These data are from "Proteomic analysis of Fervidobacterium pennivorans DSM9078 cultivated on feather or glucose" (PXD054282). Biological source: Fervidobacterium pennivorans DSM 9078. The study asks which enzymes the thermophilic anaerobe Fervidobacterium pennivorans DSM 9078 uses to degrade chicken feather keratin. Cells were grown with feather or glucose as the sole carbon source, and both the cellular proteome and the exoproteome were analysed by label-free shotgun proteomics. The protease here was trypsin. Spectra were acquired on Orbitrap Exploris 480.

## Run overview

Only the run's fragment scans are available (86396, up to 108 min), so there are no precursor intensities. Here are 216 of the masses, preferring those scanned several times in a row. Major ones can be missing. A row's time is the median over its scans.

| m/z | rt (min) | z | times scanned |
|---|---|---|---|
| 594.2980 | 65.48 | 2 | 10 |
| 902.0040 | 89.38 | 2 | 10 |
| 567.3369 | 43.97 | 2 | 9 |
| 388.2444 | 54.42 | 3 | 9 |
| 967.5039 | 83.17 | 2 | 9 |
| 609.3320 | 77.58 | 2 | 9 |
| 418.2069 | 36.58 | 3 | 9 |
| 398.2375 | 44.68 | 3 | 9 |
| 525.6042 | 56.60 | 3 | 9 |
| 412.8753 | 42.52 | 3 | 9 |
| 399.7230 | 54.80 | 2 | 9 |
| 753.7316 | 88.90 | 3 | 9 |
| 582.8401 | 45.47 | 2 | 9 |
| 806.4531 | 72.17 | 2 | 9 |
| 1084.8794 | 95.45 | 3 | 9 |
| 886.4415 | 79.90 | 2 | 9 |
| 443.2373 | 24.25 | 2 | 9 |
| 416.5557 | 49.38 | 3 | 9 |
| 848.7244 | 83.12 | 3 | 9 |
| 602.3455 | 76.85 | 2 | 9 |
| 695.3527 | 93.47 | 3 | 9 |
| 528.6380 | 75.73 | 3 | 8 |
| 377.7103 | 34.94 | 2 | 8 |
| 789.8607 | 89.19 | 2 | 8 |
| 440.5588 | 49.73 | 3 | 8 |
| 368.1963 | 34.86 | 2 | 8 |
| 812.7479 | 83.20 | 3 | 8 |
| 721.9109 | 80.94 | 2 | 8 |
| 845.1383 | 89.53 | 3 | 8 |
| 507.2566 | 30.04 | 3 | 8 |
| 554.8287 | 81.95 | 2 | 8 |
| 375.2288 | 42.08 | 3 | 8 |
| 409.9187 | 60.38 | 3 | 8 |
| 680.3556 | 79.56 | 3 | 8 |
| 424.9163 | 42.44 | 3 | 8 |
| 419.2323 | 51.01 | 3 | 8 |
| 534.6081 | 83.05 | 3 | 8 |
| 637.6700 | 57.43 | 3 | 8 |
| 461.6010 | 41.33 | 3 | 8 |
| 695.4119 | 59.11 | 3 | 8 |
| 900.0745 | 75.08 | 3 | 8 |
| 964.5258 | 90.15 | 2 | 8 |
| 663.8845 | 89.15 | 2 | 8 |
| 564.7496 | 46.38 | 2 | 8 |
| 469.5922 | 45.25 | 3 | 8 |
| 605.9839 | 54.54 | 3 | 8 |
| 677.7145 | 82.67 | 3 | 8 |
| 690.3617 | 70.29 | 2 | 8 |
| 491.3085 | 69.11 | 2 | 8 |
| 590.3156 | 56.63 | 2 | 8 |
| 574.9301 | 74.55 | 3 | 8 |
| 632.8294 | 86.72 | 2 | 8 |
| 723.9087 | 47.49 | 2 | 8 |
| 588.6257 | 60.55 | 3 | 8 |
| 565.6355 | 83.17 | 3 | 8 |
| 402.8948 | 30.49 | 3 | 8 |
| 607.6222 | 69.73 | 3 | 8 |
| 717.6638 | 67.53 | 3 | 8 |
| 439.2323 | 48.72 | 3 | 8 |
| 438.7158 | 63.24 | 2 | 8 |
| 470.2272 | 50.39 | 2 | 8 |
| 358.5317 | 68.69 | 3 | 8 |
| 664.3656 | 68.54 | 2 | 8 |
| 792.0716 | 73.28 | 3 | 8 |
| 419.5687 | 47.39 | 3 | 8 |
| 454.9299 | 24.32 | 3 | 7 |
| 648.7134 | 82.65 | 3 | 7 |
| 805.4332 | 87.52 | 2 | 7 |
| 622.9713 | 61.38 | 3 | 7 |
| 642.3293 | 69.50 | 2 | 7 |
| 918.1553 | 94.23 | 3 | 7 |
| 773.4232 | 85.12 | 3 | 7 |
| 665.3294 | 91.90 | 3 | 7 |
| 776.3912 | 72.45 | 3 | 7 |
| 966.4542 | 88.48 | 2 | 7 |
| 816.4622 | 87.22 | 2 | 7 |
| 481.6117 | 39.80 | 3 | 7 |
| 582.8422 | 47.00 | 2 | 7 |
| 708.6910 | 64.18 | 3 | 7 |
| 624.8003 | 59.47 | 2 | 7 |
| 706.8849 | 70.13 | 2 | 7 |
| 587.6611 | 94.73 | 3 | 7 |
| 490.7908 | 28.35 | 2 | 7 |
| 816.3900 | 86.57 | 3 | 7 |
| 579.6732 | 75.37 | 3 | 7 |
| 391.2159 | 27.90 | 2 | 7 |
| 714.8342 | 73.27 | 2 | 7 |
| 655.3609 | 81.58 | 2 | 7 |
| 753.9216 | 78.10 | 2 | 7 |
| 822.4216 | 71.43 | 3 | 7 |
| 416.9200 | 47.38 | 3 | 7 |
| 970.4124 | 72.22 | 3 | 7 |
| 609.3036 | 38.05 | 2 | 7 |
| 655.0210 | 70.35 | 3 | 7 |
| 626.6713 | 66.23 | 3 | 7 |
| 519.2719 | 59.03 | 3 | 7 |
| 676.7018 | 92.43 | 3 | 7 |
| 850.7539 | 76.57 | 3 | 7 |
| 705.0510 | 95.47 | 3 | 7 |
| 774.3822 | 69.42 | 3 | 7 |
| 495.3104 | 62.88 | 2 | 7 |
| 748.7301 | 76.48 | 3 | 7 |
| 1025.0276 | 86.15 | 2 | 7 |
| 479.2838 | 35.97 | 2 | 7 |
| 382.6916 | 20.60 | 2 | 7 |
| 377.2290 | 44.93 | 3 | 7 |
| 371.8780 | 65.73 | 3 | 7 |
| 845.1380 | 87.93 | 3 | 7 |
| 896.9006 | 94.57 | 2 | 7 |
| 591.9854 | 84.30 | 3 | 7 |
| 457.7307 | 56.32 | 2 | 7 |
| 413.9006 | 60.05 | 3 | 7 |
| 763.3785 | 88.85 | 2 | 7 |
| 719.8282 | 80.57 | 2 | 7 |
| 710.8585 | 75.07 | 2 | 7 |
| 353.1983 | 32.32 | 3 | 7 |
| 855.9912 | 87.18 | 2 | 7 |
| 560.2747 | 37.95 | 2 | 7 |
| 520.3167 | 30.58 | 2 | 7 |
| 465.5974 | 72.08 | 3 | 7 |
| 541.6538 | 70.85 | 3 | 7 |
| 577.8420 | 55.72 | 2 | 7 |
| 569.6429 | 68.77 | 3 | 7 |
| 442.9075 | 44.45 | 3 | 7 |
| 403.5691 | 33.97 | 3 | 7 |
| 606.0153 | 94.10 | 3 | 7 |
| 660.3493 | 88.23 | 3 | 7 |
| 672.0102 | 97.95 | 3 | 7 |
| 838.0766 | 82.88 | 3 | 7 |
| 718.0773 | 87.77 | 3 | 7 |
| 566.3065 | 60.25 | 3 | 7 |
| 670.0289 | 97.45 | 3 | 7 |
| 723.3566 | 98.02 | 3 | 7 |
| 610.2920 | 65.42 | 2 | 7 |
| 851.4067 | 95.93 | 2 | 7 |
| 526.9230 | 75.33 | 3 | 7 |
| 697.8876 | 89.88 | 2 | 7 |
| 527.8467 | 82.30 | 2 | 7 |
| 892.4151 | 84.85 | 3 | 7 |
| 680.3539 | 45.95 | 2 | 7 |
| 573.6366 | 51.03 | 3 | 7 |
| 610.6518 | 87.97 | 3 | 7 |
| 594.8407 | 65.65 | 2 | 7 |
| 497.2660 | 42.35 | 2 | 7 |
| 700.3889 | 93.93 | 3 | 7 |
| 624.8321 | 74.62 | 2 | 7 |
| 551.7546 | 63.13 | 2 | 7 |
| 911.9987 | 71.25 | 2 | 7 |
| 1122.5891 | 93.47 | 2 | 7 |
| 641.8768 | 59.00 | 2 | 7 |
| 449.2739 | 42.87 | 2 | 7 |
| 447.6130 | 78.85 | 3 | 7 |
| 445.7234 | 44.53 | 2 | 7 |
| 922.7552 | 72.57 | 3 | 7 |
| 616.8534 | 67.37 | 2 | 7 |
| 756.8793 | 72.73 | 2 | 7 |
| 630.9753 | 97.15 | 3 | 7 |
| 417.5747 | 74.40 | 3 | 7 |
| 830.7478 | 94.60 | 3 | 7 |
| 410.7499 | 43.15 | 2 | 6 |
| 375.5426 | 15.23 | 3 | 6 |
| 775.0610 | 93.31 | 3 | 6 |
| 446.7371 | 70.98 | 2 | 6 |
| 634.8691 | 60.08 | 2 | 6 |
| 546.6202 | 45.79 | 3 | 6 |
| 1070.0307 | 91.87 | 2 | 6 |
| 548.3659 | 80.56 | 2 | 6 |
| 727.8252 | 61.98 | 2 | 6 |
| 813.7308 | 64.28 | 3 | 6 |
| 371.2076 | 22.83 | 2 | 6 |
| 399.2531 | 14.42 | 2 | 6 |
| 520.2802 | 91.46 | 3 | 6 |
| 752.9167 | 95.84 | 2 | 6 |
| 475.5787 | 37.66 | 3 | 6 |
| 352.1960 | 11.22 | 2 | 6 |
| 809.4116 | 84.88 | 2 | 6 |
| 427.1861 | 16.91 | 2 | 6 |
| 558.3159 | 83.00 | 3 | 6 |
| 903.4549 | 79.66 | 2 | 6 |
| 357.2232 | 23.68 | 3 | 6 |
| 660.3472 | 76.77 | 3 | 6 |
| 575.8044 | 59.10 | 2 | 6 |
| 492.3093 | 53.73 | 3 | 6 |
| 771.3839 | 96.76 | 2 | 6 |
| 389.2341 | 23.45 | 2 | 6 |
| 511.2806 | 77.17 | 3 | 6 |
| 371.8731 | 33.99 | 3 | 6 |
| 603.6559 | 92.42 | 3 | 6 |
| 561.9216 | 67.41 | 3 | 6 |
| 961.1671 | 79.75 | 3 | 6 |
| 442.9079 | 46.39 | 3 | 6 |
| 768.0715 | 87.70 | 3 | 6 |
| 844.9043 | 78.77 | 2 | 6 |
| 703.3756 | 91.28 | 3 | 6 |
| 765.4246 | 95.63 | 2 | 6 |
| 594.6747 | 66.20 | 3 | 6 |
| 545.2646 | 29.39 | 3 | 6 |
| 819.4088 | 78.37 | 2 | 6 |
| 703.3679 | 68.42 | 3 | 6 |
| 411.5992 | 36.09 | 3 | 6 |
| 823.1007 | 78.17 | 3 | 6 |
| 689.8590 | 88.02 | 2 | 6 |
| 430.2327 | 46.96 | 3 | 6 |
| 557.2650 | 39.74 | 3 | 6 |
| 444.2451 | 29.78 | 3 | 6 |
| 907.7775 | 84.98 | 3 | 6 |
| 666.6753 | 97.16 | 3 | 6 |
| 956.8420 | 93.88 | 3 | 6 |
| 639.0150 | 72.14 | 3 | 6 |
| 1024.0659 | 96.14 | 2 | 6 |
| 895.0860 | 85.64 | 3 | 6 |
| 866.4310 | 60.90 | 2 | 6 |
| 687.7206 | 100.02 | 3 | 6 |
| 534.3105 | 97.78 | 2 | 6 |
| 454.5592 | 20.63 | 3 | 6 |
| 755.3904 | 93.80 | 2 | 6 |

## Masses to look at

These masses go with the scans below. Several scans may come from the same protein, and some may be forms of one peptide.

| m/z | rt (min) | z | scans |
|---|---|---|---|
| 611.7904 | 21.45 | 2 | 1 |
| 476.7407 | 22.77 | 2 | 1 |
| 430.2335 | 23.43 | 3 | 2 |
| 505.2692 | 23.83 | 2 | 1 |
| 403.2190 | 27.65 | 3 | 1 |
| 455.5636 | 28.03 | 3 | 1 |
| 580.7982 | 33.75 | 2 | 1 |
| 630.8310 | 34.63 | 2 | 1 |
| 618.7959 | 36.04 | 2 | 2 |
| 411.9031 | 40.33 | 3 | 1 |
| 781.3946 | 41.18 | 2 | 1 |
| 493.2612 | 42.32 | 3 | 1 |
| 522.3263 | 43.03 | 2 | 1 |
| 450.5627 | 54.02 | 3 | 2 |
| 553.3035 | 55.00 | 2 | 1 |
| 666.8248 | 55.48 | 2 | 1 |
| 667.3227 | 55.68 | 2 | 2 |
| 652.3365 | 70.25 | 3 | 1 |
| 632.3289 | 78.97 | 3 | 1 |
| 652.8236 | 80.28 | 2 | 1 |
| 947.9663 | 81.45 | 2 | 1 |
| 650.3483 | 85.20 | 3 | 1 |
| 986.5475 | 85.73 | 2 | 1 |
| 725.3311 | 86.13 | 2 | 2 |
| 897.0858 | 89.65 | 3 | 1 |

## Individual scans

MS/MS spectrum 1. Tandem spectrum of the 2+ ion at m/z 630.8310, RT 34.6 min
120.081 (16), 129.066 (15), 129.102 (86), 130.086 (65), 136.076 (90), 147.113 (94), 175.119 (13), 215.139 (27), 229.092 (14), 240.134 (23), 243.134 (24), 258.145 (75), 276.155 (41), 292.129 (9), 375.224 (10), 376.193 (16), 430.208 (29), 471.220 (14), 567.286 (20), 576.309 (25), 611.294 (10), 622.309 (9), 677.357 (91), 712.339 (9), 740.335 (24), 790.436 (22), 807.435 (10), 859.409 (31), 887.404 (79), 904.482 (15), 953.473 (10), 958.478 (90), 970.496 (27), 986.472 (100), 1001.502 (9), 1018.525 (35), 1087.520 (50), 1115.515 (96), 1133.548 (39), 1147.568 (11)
Call: IENNITSISNR, 0.99
Source protein: Methyl-accepting chemotaxis protein (Ferpe_1479, H9UDF5)
Peak labels:
175.119  y1
215.139  a2
243.134  b2
376.193  y3
471.220  b4
576.309  y5
677.357  y6
790.436  y7
904.482  y8
1001.502  y9-NH3
1018.525  y9
1147.568  y10

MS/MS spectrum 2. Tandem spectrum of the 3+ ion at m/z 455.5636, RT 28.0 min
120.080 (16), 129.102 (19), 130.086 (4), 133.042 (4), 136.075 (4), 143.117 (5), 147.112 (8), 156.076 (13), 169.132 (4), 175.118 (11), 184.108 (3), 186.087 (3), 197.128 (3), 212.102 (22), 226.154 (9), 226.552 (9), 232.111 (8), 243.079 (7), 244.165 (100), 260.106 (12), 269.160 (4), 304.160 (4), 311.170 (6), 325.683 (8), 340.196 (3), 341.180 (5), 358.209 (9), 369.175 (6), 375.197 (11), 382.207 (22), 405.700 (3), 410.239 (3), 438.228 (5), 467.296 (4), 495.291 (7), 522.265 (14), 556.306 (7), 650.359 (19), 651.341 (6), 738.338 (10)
Call: KLANEASEFAER, 0.99
Source protein: Methyl-accepting chemotaxis protein (Ferpe_1479, H9UDF5)
Peak labels:
120.080  imm(F)
175.118  y1
304.160  y2
375.197  y3
410.239  b4-NH3
522.265  y4
556.306  b5
738.338  y6

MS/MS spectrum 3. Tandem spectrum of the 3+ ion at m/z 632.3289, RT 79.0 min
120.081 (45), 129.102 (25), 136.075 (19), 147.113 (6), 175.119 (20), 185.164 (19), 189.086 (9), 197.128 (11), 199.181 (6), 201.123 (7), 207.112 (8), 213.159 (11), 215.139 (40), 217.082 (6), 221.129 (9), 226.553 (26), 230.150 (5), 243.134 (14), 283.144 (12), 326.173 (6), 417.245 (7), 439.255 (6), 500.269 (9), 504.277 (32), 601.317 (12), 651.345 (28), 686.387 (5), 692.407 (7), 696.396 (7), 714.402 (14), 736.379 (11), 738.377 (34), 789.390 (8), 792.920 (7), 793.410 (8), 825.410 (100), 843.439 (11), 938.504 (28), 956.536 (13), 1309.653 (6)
Call: FYIGEHDDIIKFIER, 0.90
Source protein: Methyl-accepting chemotaxis protein (Ferpe_1479, H9UDF5)
Peak labels:
120.081  imm(F)
136.075  imm(Y)
175.119  y1
283.144  a2
417.245  y3
692.407  y5
736.379  y12²⁺
792.920  y13²⁺
Probable second peptide in the scan: EILTKEELISSFSLER (3+), giving b2 243.134, y4 504.277, y5 651.345, b6 714.402, y6 738.377, y7 825.410, b7 843.439, y11 1309.653

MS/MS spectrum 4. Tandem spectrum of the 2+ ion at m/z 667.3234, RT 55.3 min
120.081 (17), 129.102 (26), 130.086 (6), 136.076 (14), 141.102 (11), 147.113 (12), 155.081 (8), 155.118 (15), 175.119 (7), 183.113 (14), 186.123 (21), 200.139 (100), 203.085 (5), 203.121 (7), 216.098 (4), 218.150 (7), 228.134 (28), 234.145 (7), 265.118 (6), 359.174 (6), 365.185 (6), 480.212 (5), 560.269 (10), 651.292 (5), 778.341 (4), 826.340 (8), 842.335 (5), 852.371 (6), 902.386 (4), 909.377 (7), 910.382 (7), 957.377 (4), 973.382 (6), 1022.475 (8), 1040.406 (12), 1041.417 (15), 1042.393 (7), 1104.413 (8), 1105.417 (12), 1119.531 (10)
Call: NVPGIEEFNDAK at M+1, 0.75
Source protein: Methyl-accepting chemotaxis protein (Ferpe_1479, H9UDF5), if the peptide is right
Peak labels:
120.081  imm(F)
129.102  y1-H2O
130.086  y1-NH3
147.113  y1
186.123  a2
200.139  y2-H2O
218.150  y2
560.269  y10²⁺
852.371  y7
1022.475  y9
1119.531  y10

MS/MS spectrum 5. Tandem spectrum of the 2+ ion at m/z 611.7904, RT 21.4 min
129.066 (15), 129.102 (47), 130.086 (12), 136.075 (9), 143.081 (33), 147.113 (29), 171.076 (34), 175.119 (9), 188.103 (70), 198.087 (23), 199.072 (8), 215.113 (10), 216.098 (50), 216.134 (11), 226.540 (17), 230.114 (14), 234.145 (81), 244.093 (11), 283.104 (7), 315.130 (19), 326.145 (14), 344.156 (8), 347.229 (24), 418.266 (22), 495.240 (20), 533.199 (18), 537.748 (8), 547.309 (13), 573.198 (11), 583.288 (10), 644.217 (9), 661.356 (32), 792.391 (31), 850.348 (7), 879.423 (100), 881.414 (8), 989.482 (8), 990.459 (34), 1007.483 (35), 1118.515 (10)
Call: NTQSMNEAISK, 0.99
Source protein: Methyl-accepting chemotaxis protein (Ferpe_1479, H9UDF5)
Peak labels:
129.102  y1-H2O
130.086  y1-NH3
147.113  y1
188.103  a2
198.087  b2-H2O
199.072  b2-NH3
216.098  b2
216.134  y2-H2O
230.114  TQ internal
234.145  y2
244.093  NE internal
315.130  NEA internal
326.145  b3-H2O
344.156  b3
347.229  y3
418.266  y4
495.240  y9-H2O²⁺
547.309  y5
661.356  y6
792.391  y7
879.423  y8
990.459  y9-NH3
1007.483  y9

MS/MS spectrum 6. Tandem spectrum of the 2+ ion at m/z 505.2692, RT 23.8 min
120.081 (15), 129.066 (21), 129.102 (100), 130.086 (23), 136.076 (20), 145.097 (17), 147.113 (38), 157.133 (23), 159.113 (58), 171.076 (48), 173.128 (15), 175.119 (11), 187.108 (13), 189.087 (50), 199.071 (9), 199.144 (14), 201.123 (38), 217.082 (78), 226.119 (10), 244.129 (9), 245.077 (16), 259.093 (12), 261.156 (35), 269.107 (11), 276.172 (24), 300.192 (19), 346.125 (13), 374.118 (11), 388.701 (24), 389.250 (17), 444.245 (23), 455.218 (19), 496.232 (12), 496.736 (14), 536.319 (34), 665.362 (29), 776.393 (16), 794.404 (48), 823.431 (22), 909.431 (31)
Call: SVTANQYVK, 0.25
Source protein: Methyl-accepting chemotaxis protein (Ferpe_1479, H9UDF5), if the peptide is right
Peak labels:
129.102  y1-H2O
130.086  y1-NH3
136.076  imm(Y)
147.113  y1
159.113  a2
187.108  b2
455.218  b5-H2O
823.431  y7

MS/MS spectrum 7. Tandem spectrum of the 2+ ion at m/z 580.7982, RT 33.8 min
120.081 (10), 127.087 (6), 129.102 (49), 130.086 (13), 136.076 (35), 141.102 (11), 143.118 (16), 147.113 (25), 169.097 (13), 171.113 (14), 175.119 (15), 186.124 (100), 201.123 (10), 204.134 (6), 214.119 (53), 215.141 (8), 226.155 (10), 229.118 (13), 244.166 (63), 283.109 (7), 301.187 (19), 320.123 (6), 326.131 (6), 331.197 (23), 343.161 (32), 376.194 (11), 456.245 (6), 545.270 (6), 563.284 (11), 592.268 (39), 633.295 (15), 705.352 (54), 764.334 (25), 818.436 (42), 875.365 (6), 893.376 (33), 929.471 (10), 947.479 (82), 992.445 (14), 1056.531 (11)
Call: NVEIISESNR, 0.99
Source protein: Methyl-accepting chemotaxis protein (Ferpe_1479, H9UDF5)
Peak labels:
175.119  y1
186.124  a2
201.123  IS internal
214.119  b2
229.118  VE internal
326.131  b3-NH3
343.161  b3
376.194  y3
456.245  b4
592.268  y5
705.352  y6
818.436  y7
929.471  y8-H2O
947.479  y8
Probable second peptide in the scan: GLVEMTNNER (2+), giving b2 171.113, y5 633.295, y6 764.334, y7 893.376, y8 992.445

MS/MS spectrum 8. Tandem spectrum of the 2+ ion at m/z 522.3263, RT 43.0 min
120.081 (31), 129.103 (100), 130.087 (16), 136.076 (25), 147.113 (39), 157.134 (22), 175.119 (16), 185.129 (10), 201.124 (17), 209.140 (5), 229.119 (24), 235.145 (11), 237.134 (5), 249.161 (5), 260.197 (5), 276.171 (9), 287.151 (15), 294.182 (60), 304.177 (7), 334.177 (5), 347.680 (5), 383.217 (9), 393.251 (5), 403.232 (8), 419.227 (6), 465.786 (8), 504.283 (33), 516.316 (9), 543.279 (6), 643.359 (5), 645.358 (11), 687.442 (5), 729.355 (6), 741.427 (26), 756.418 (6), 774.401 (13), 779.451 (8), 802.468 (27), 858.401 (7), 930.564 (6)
Call: IKDISNLIK, 0.95
Source protein: Methyl-accepting chemotaxis protein (Ferpe_1479, H9UDF5)
Peak labels:
129.103  y1-H2O
130.087  y1-NH3
147.113  y1
260.197  y2
465.786  y8²⁺
687.442  y6
802.468  y7
930.564  y8

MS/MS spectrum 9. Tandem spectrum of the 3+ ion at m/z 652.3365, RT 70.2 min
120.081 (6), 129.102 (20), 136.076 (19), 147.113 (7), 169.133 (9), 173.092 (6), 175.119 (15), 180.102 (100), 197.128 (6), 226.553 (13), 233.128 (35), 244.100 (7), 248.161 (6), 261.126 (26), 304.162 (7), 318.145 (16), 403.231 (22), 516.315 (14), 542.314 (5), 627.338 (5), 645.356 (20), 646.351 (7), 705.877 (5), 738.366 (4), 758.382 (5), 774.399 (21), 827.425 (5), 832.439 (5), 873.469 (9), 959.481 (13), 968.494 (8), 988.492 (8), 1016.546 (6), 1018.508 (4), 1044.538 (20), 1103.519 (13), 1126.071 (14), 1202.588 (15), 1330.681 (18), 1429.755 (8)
Call: QSSEISNLKDSIYEITK, 0.90
Source protein: Methyl-accepting chemotaxis protein (Ferpe_1479, H9UDF5)
Peak labels:
129.102  y1-H2O
136.076  imm(Y)
147.113  y1
248.161  y2
705.877  y12²⁺
968.494  y8

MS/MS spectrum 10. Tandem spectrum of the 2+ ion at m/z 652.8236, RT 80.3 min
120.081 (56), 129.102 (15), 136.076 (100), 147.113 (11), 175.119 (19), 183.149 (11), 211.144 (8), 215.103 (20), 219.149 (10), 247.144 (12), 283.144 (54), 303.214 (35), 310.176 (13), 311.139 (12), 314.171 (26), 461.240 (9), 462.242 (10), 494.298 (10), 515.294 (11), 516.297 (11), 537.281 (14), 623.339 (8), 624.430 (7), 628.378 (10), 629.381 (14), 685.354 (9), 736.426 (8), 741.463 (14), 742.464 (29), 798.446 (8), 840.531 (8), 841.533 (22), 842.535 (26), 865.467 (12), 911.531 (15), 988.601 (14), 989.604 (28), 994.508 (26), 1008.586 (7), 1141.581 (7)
Call: YFEEIEALYK, 0.99
Source protein: Methyl-accepting chemotaxis protein (Ferpe_1479, H9UDF5)
Peak labels:
120.081  imm(F)
129.102  y1-H2O
136.076  imm(Y)
147.113  y1
283.144  a2
310.176  y2
311.139  b2
314.171  IEA internal
494.298  y4
623.339  y5
736.426  y6
865.467  y7
994.508  y8
1141.581  y9

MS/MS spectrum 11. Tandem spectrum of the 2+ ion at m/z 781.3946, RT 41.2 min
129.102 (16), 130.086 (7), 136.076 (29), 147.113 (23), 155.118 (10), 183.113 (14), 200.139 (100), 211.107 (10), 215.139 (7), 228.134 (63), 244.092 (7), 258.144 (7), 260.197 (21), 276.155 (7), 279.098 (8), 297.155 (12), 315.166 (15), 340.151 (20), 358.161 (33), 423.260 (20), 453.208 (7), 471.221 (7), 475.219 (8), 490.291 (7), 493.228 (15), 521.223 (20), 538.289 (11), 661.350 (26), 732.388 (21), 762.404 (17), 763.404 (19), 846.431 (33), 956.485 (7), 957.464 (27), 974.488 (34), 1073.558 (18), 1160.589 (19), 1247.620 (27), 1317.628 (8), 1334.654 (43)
Call: NLSSSVQNAGNTLEK, 0.99
Source protein: Methyl-accepting chemotaxis protein (Ferpe_1479, H9UDF5)
Peak labels:
129.102  y1-H2O
130.086  y1-NH3
147.113  y1
200.139  a2
211.107  b2-NH3
215.139  TL internal
228.134  b2
258.144  y2-H2O
276.155  y2
297.155  b3-H2O
315.166  b3
471.221  b5-H2O
490.291  y4
661.350  y6
732.388  y7
846.431  y8
956.485  y9-H2O
957.464  y9-NH3
974.488  y9
1073.558  y10
1160.589  y11
1247.620  y12
1317.628  y13-NH3
1334.654  y13

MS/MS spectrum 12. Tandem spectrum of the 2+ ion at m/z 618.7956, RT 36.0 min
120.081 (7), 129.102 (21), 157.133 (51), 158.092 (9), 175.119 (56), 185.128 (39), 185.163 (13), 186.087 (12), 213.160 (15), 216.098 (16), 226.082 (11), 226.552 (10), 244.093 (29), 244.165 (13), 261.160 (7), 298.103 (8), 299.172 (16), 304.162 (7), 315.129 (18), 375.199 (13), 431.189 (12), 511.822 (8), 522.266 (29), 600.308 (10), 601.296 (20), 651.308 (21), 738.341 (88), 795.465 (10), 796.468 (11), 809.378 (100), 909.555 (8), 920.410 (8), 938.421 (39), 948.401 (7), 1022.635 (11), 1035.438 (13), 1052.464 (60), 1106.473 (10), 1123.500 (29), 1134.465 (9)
Relative to scan 2, the neutral mass is about 128.09 Da lighter. The peaks in common include that scan's y1, y2, y3, y4 and y6.
Call: LANEASEFAER, 0.99
Source protein: Methyl-accepting chemotaxis protein (Ferpe_1479, H9UDF5)
Peak labels:
120.081  imm(F)
157.133  a2
158.092  y1-NH3
175.119  y1
185.128  b2
186.087  AN internal
216.098  NE-CO internal
226.082  NE-H2O internal
244.093  NE internal
299.172  b3
304.162  y2
315.129  ANE internal
375.199  y3
522.266  y4
651.308  y5
738.341  y6
809.378  y7
920.410  y8-H2O
938.421  y8
1035.438  y9-NH3
1052.464  y9
1106.473  y10-NH3
1123.500  y10

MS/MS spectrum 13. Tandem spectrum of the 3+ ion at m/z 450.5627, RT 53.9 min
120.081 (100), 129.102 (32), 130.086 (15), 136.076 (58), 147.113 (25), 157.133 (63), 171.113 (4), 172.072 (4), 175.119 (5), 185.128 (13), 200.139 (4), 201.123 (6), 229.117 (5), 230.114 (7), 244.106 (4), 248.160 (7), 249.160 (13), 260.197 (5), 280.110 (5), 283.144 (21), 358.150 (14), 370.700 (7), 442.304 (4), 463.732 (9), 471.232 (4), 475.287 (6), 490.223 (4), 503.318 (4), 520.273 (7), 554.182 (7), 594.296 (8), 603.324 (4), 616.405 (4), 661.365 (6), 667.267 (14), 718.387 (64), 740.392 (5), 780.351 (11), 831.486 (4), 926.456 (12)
Relative to scan 3, this peptide measures about 545.30 Da lighter. Moved by the same mass, divided by the ion's charge: scan 3's y5 to 147.113 (y1 here), y12²⁺ to 463.732 (y8²⁺ here), y13²⁺ to 520.273 (y9²⁺ here).
Call: FYIGEHDDIIK, 0.99
Source protein: Methyl-accepting chemotaxis protein (Ferpe_1479, H9UDF5)
Peak labels:
120.081  imm(F)
129.102  y1-H2O
130.086  y1-NH3
136.076  imm(Y)
147.113  y1
171.113  IG internal
201.123  DI-CO internal
229.117  DI internal
260.197  y2
283.144  a2
370.700  y6²⁺
463.732  y8²⁺
520.273  y9²⁺
740.392  y6
926.456  y8

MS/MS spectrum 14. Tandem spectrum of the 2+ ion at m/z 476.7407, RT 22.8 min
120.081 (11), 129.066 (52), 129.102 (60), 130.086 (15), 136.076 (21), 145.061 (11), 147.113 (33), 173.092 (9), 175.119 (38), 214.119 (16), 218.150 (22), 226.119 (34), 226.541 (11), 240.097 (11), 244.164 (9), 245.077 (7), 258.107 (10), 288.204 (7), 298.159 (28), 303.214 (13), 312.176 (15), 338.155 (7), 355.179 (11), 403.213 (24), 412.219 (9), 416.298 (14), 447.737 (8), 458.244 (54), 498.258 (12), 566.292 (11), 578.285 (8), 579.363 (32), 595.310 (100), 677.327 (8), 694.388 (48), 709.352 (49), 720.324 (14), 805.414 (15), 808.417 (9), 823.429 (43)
Call: GSVNPWHR, 0.99
Source protein: Methyl-accepting chemotaxis protein (Ferpe_1479, H9UDF5)
Peak labels:
145.061  b2
175.119  y1
226.119  b3-H2O
298.159  y4²⁺
312.176  y2
355.179  y5²⁺
498.258  y3
578.285  y4-NH3
595.310  y4
709.352  y5
808.417  y6

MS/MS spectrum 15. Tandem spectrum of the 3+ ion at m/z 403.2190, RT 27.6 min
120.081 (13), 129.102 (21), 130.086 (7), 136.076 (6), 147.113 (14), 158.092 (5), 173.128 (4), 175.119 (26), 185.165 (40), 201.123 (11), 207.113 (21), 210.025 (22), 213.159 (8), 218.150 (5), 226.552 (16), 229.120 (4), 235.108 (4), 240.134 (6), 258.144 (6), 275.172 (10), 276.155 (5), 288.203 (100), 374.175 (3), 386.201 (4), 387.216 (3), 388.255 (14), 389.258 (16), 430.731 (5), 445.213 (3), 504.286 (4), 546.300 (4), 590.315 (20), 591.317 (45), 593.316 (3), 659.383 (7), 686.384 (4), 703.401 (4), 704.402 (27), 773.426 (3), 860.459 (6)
Call: SFISNGGIERK, 0.80; or SFISNGGIREK, 0.05
Source protein: Methyl-accepting chemotaxis protein (Ferpe_1479, H9UDF5), if the peptide is right
Peak labels under the best match:
120.081  imm(F)
129.102  y1-H2O
130.086  y1-NH3
147.113  y1
207.113  a2
235.108  b2
387.216  y7²⁺
430.731  y8²⁺
659.383  y6
773.426  y7
860.459  y8

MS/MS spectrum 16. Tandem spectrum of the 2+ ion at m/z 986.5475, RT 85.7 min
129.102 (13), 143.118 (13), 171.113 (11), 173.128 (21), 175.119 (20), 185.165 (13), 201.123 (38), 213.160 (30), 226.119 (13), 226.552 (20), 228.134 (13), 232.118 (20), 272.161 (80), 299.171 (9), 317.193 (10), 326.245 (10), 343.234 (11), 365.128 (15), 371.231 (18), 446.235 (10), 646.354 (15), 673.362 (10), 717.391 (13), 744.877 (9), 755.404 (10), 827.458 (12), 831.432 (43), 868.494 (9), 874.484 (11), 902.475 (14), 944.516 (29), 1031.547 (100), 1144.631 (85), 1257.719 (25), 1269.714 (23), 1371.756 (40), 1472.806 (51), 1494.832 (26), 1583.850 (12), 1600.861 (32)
Call: SIAVQTNLLSLNASIEAAR at M+1, 0.99
Source protein: Methyl-accepting chemotaxis protein (Ferpe_1479, H9UDF5)
Peak labels:
143.118  AV-CO internal
171.113  AV internal
173.128  a2
175.119  y1
201.123  b2
228.134  VQ internal
272.161  b3
299.171  AVQ internal
317.193  y3
343.234  a4
371.231  b4
446.235  y4
646.354  y6
717.391  y7
827.458  b8
831.432  y8
944.516  y9
1031.547  y10
1144.631  y11
1257.719  y12
1371.756  y13
1472.806  y14
1583.850  y15-NH3
1600.861  y15

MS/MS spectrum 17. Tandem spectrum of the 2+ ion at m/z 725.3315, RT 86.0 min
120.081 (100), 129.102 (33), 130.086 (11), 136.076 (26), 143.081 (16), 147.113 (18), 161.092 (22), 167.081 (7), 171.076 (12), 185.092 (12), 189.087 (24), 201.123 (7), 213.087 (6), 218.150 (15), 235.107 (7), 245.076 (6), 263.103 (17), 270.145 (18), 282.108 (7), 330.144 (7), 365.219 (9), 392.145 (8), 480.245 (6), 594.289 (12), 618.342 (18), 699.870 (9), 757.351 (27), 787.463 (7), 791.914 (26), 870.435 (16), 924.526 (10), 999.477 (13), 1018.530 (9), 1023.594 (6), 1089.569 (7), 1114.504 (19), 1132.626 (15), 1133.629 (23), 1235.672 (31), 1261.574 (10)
Call: STFDELYNDFAK, 0.99
Source protein: Methyl-accepting chemotaxis protein (Ferpe_1479, H9UDF5)
Peak labels:
120.081  imm(F)
129.102  y1-H2O
130.086  y1-NH3
136.076  imm(Y)
147.113  y1
161.092  a2
171.076  b2-H2O
189.087  b2
201.123  y2-NH3
218.150  y2
235.107  FD-CO internal
245.076  DE internal
263.103  FD internal
365.219  y3
392.145  FDE internal
480.245  y4
594.289  y5
757.351  y6
870.435  y7
999.477  y8
1114.504  y9
1261.574  y10

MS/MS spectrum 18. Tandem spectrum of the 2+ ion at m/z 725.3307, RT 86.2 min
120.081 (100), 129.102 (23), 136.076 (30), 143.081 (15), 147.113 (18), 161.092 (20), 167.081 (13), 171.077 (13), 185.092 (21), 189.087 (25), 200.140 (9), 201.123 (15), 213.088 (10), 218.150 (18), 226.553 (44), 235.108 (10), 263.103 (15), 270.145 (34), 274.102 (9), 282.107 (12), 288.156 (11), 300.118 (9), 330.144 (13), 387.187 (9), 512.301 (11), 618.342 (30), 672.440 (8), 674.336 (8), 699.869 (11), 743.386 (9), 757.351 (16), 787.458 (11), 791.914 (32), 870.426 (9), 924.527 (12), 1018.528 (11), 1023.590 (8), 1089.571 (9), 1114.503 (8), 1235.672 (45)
The same precursor as scan 17 and at about the same time. Recurring here: scan 17's b2, y1, y2, y6 and y9.
Call: STFDELYNDFAK, 0.99
Source protein: Methyl-accepting chemotaxis protein (Ferpe_1479, H9UDF5)
Peak labels:
120.081  imm(F)
129.102  y1-H2O
136.076  imm(Y)
147.113  y1
161.092  a2
171.077  b2-H2O
189.087  b2
200.140  y2-H2O
201.123  y2-NH3
218.150  y2
757.351  y6
1114.503  y9

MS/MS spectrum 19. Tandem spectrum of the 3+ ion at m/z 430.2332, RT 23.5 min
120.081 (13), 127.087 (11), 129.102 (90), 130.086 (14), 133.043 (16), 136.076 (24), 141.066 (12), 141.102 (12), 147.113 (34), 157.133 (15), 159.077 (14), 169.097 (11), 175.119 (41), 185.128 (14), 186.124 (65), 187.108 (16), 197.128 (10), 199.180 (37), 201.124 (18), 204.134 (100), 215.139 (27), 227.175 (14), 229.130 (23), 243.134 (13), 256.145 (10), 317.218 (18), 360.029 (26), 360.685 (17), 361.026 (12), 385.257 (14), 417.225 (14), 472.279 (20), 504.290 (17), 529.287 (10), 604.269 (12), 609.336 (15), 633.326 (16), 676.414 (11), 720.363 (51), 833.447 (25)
Relative to scan 7, the neutral mass is about 128.10 Da heavier. Shifted by that mass: that scan's y3 to 504.290 (y4 here), y5 to 720.363 (y6 here), y6 to 833.447 (y7 here).
Call: NVEIISESNRK, 0.99
Source protein: Methyl-accepting chemotaxis protein (Ferpe_1479, H9UDF5)
Peak labels:
129.102  y1-H2O
130.086  y1-NH3
147.113  y1
186.124  a2
360.685  y6²⁺
417.225  y7²⁺
504.290  y4
529.287  y9-H2O²⁺
633.326  y5
720.363  y6
833.447  y7

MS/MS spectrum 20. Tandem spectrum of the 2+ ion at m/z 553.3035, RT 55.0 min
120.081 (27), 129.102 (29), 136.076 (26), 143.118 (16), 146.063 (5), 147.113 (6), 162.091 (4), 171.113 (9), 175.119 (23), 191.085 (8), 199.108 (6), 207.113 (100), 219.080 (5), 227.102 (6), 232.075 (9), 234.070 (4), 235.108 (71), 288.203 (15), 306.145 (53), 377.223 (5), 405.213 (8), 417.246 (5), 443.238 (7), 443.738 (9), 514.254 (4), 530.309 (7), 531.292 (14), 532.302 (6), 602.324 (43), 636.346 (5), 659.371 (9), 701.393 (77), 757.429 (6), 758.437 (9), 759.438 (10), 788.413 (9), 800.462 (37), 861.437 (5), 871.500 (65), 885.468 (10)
Call: SFAVVANEIR, 0.99
Source protein: Methyl-accepting chemotaxis protein (Ferpe_1479, H9UDF5)
Peak labels:
120.081  imm(F)
143.118  AV-CO internal
171.113  AV internal
175.119  y1
207.113  a2
235.108  b2
288.203  y2
306.145  b3
405.213  b4
417.246  y3
531.292  y4
602.324  y5
701.393  y6
800.462  y7
871.500  y8

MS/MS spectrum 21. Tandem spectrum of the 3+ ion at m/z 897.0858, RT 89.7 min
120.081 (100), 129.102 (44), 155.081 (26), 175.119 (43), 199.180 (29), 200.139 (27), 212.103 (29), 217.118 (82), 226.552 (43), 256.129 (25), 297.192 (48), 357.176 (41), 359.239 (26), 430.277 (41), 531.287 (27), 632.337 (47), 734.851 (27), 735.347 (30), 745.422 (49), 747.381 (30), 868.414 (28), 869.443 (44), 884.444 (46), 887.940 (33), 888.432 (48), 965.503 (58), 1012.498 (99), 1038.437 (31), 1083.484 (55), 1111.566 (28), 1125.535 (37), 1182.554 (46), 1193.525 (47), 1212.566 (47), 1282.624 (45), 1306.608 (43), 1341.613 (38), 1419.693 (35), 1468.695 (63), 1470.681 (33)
Call: ESSKENFSEIENIVTNFNQMSNK, 0.60
Source protein: Methyl-accepting chemotaxis protein (Ferpe_1479, H9UDF5), if the peptide is right
Peak labels:
120.081  imm(F)
129.102  y1-H2O
868.414  y7
1038.437  b9
1083.484  y9
1182.554  y10

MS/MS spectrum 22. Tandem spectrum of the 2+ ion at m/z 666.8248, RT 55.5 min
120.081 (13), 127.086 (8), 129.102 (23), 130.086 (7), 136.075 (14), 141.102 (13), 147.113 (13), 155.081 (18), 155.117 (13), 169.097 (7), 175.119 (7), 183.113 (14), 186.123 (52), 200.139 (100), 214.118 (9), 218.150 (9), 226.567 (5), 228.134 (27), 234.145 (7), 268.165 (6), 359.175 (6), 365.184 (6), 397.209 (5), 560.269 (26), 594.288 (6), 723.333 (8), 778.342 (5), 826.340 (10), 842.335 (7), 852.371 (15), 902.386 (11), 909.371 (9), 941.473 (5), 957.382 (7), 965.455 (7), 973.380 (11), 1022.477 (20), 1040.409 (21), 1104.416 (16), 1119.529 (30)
Call: NVPGIEEFNDAK, 0.99
Source protein: Methyl-accepting chemotaxis protein (Ferpe_1479, H9UDF5)
Peak labels:
120.081  imm(F)
129.102  y1-H2O
130.086  y1-NH3
147.113  y1
186.123  a2
200.139  y2-H2O
214.118  b2
218.150  y2
268.165  PGI internal
397.209  PGIE internal
560.269  y10²⁺
594.288  y5
723.333  y6
852.371  y7
965.455  y8
1022.477  y9
1119.529  y10
Probable second peptide in the scan: NIMM[+15.9949]TNMDMSK (2+), giving b2 228.134, y2 234.145, b3 359.175, y3 365.184, y7 826.340, y8 973.380, y9 1104.416

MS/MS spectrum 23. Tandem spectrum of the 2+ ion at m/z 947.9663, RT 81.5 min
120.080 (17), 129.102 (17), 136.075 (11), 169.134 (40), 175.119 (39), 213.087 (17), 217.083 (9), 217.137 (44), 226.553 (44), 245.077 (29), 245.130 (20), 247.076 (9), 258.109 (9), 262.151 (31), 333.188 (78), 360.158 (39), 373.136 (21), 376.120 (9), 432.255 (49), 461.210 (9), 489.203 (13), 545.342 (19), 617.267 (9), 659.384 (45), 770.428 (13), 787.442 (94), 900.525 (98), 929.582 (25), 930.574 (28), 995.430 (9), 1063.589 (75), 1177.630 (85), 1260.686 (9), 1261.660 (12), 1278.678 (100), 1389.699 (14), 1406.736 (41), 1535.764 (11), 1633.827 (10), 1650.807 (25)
Call: LMDEQTNYIQNLVASR, 0.99
Source protein: Methyl-accepting chemotaxis protein (Ferpe_1479, H9UDF5)
Peak labels:
136.075  imm(Y)
175.119  y1
217.083  DE-CO internal
217.137  a2
245.077  DE internal
245.130  b2
247.076  MD internal
258.109  EQ internal
262.151  y2
333.188  y3
360.158  b3
373.136  DEQ internal
376.120  MDE internal
432.255  y4
461.210  a4
489.203  b4
545.342  y5
659.384  y6
787.442  y7
900.525  y8
1063.589  y9
1177.630  y10
1261.660  y11-NH3
1278.678  y11
1389.699  y12-NH3
1406.736  y12
1650.807  y14

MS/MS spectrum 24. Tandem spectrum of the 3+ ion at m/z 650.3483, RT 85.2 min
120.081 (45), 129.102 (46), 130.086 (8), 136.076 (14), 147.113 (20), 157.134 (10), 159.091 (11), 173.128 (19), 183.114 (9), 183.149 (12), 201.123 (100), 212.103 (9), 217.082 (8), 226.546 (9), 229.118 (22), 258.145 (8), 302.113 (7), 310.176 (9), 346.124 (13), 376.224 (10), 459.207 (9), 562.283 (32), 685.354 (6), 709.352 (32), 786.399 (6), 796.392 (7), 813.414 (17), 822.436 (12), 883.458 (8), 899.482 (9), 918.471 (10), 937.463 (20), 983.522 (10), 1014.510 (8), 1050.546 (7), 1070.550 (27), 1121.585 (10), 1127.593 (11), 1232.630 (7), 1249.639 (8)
Call: ISEELKQALDLFGETQK, 0.99
Source protein: Methyl-accepting chemotaxis protein (Ferpe_1479, H9UDF5)
Peak labels:
120.081  imm(F)
129.102  y1-H2O
130.086  y1-NH3
147.113  y1
173.128  a2
183.114  b2-H2O
201.123  b2
217.082  SE internal
229.118  LD internal
258.145  y2-NH3
346.124  SEE internal
459.207  b4
562.283  y5
709.352  y6
822.436  y7
899.482  b8
918.471  y16²⁺
937.463  y8
1050.546  y9
1121.585  y10
1127.593  b10
1249.639  y11

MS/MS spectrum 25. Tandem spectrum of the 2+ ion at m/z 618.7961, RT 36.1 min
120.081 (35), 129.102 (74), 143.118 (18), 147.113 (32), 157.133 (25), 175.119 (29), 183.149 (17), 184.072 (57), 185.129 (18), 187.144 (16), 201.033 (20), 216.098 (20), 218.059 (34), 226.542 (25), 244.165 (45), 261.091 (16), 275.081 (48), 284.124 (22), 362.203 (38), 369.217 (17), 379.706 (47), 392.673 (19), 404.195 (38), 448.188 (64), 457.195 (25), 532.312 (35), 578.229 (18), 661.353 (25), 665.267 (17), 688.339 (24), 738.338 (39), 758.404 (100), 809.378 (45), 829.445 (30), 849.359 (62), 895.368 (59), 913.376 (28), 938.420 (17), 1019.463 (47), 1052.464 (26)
Same precursor as scan 12 and at about the same time. Recurring here: scan 12's b2, y1, y6, y7, y8 and y9.
Call: LANEASEFAER, 0.99
Source protein: Methyl-accepting chemotaxis protein (Ferpe_1479, H9UDF5)
Peak labels:
120.081  imm(F)
157.133  a2
175.119  y1
185.129  b2
738.338  y6
809.378  y7
938.420  y8
1052.464  y9
Probable second peptide in the scan: STDHHSFTIAPEGISQK (3+), giving y1 147.113, y3 362.203, y5 532.312, b5 578.229, y6 661.353, b6 665.267, y7 758.404, y8 829.445, b8 913.376

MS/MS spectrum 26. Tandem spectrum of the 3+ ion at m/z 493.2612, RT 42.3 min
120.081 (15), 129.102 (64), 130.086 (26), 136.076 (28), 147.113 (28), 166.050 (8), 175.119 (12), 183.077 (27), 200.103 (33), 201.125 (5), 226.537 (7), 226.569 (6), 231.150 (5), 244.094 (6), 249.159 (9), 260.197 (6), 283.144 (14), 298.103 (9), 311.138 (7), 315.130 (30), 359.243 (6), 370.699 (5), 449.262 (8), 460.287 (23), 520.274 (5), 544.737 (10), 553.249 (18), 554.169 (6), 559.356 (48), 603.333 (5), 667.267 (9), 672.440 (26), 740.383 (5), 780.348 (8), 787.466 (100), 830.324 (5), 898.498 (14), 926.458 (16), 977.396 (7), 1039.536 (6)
Against scan 13, this peptide measures about 128.10 Da heavier. Shared peaks include that scan's y1, y2, y6, y6²⁺, y8 and y9²⁺.
Call: KFYIGEHDDIIK, 0.99
Source protein: Methyl-accepting chemotaxis protein (Ferpe_1479, H9UDF5)
Peak labels:
120.081  imm(F)
129.102  y1-H2O
130.086  y1-NH3
136.076  imm(Y)
147.113  y1
260.197  y2
370.699  y6²⁺
520.274  y9²⁺
544.737  b9-NH3²⁺
553.249  b9²⁺
603.333  y5
740.383  y6
926.458  y8
1039.536  y9
Probable second peptide in the scan: AQDIVTAIR (2+), giving y1 175.119, b2 200.103, b3 315.130, y4 460.287, y5 559.356, y6 672.440, y7 787.466

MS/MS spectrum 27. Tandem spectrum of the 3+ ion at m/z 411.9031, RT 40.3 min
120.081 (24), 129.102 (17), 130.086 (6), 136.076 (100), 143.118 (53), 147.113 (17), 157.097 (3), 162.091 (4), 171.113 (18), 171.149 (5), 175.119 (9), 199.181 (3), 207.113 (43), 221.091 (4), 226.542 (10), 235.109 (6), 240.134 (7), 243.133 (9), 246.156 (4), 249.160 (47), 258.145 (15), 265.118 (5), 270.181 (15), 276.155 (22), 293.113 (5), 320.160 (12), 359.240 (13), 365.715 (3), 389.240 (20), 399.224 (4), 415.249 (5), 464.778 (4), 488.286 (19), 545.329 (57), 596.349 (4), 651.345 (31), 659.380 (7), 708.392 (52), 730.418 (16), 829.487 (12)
Compared with scan 20, the neutral mass is about 128.10 Da heavier. Shared peaks include scan 20's b2. Moved by the same mass: that scan's y4 to 659.380 (y5 here), y5 to 730.418 (y6 here), y6 to 829.487 (y7 here).
Call: SFAVVANEIRK, 0.99
Source protein: Methyl-accepting chemotaxis protein (Ferpe_1479, H9UDF5)
Peak labels:
120.081  imm(F)
129.102  y1-H2O
130.086  y1-NH3
147.113  y1
207.113  a2
235.109  b2
270.181  AVV internal
365.715  y6²⁺
415.249  y7²⁺
464.778  y8²⁺
659.380  y5
730.418  y6
829.487  y7

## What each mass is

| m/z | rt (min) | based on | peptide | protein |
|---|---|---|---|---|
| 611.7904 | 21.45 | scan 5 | NTQSMNEAISK | Methyl-accepting chemotaxis protein (H9UDF5) |
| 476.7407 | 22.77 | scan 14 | GSVNPWHR | Methyl-accepting chemotaxis protein (H9UDF5) |
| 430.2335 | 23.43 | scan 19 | NVEIISESNRK | Methyl-accepting chemotaxis protein (H9UDF5) |
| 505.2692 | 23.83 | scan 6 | SVTANQYVK (only a guess) | Methyl-accepting chemotaxis protein (H9UDF5), if the peptide is right |
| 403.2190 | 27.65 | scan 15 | SFISNGGIERK (uncertain) | Methyl-accepting chemotaxis protein (H9UDF5), if the peptide is right |
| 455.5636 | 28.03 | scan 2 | KLANEASEFAER | Methyl-accepting chemotaxis protein (H9UDF5) |
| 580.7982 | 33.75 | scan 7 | NVEIISESNR | Methyl-accepting chemotaxis protein (H9UDF5) |
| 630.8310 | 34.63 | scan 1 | IENNITSISNR | Methyl-accepting chemotaxis protein (H9UDF5) |
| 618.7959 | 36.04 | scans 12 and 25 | LANEASEFAER | Methyl-accepting chemotaxis protein (H9UDF5) |
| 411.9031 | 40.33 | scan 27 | SFAVVANEIRK | Methyl-accepting chemotaxis protein (H9UDF5) |
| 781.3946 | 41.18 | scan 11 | NLSSSVQNAGNTLEK | Methyl-accepting chemotaxis protein (H9UDF5) |
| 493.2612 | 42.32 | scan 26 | KFYIGEHDDIIK | Methyl-accepting chemotaxis protein (H9UDF5) |
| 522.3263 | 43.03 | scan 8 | IKDISNLIK | Methyl-accepting chemotaxis protein (H9UDF5) |
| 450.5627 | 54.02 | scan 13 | FYIGEHDDIIK | Methyl-accepting chemotaxis protein (H9UDF5) |
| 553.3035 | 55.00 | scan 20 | SFAVVANEIR | Methyl-accepting chemotaxis protein (H9UDF5) |
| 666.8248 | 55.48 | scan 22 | NVPGIEEFNDAK | Methyl-accepting chemotaxis protein (H9UDF5) |
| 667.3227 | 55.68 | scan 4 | NVPGIEEFNDAK at M+1 (uncertain) | Methyl-accepting chemotaxis protein (H9UDF5), if the peptide is right |
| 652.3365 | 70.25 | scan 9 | QSSEISNLKDSIYEITK | Methyl-accepting chemotaxis protein (H9UDF5) |
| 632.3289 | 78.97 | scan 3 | FYIGEHDDIIKFIER | Methyl-accepting chemotaxis protein (H9UDF5) |
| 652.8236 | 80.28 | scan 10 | YFEEIEALYK | Methyl-accepting chemotaxis protein (H9UDF5) |
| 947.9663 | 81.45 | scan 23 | LMDEQTNYIQNLVASR | Methyl-accepting chemotaxis protein (H9UDF5) |
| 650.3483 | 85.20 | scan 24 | ISEELKQALDLFGETQK | Methyl-accepting chemotaxis protein (H9UDF5) |
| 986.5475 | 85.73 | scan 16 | SIAVQTNLLSLNASIEAAR at M+1 | Methyl-accepting chemotaxis protein (H9UDF5) |
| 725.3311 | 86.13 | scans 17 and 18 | STFDELYNDFAK | Methyl-accepting chemotaxis protein (H9UDF5) |
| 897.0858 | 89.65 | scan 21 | ESSKENFSEIENIVTNFNQMSNK (uncertain) | Methyl-accepting chemotaxis protein (H9UDF5), if the peptide is right |

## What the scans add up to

- Scans 1, 2, 3, 5, 7, 8, 9, 10, 11, 12, 13, 14, 16, 17, 18, 19, 20, 22, 23, 24, 25, 26 and 27: 21 peptides of Methyl-accepting chemotaxis protein (Ferpe_1479, H9UDF5). These scans cover residues 31-42, 107-114, 139-154, 359-385, 398-422, 488-527, 534-566, 580-590 and 619-652 of its 674 residues. Scans 4, 6, 15 and 21 may belong here too.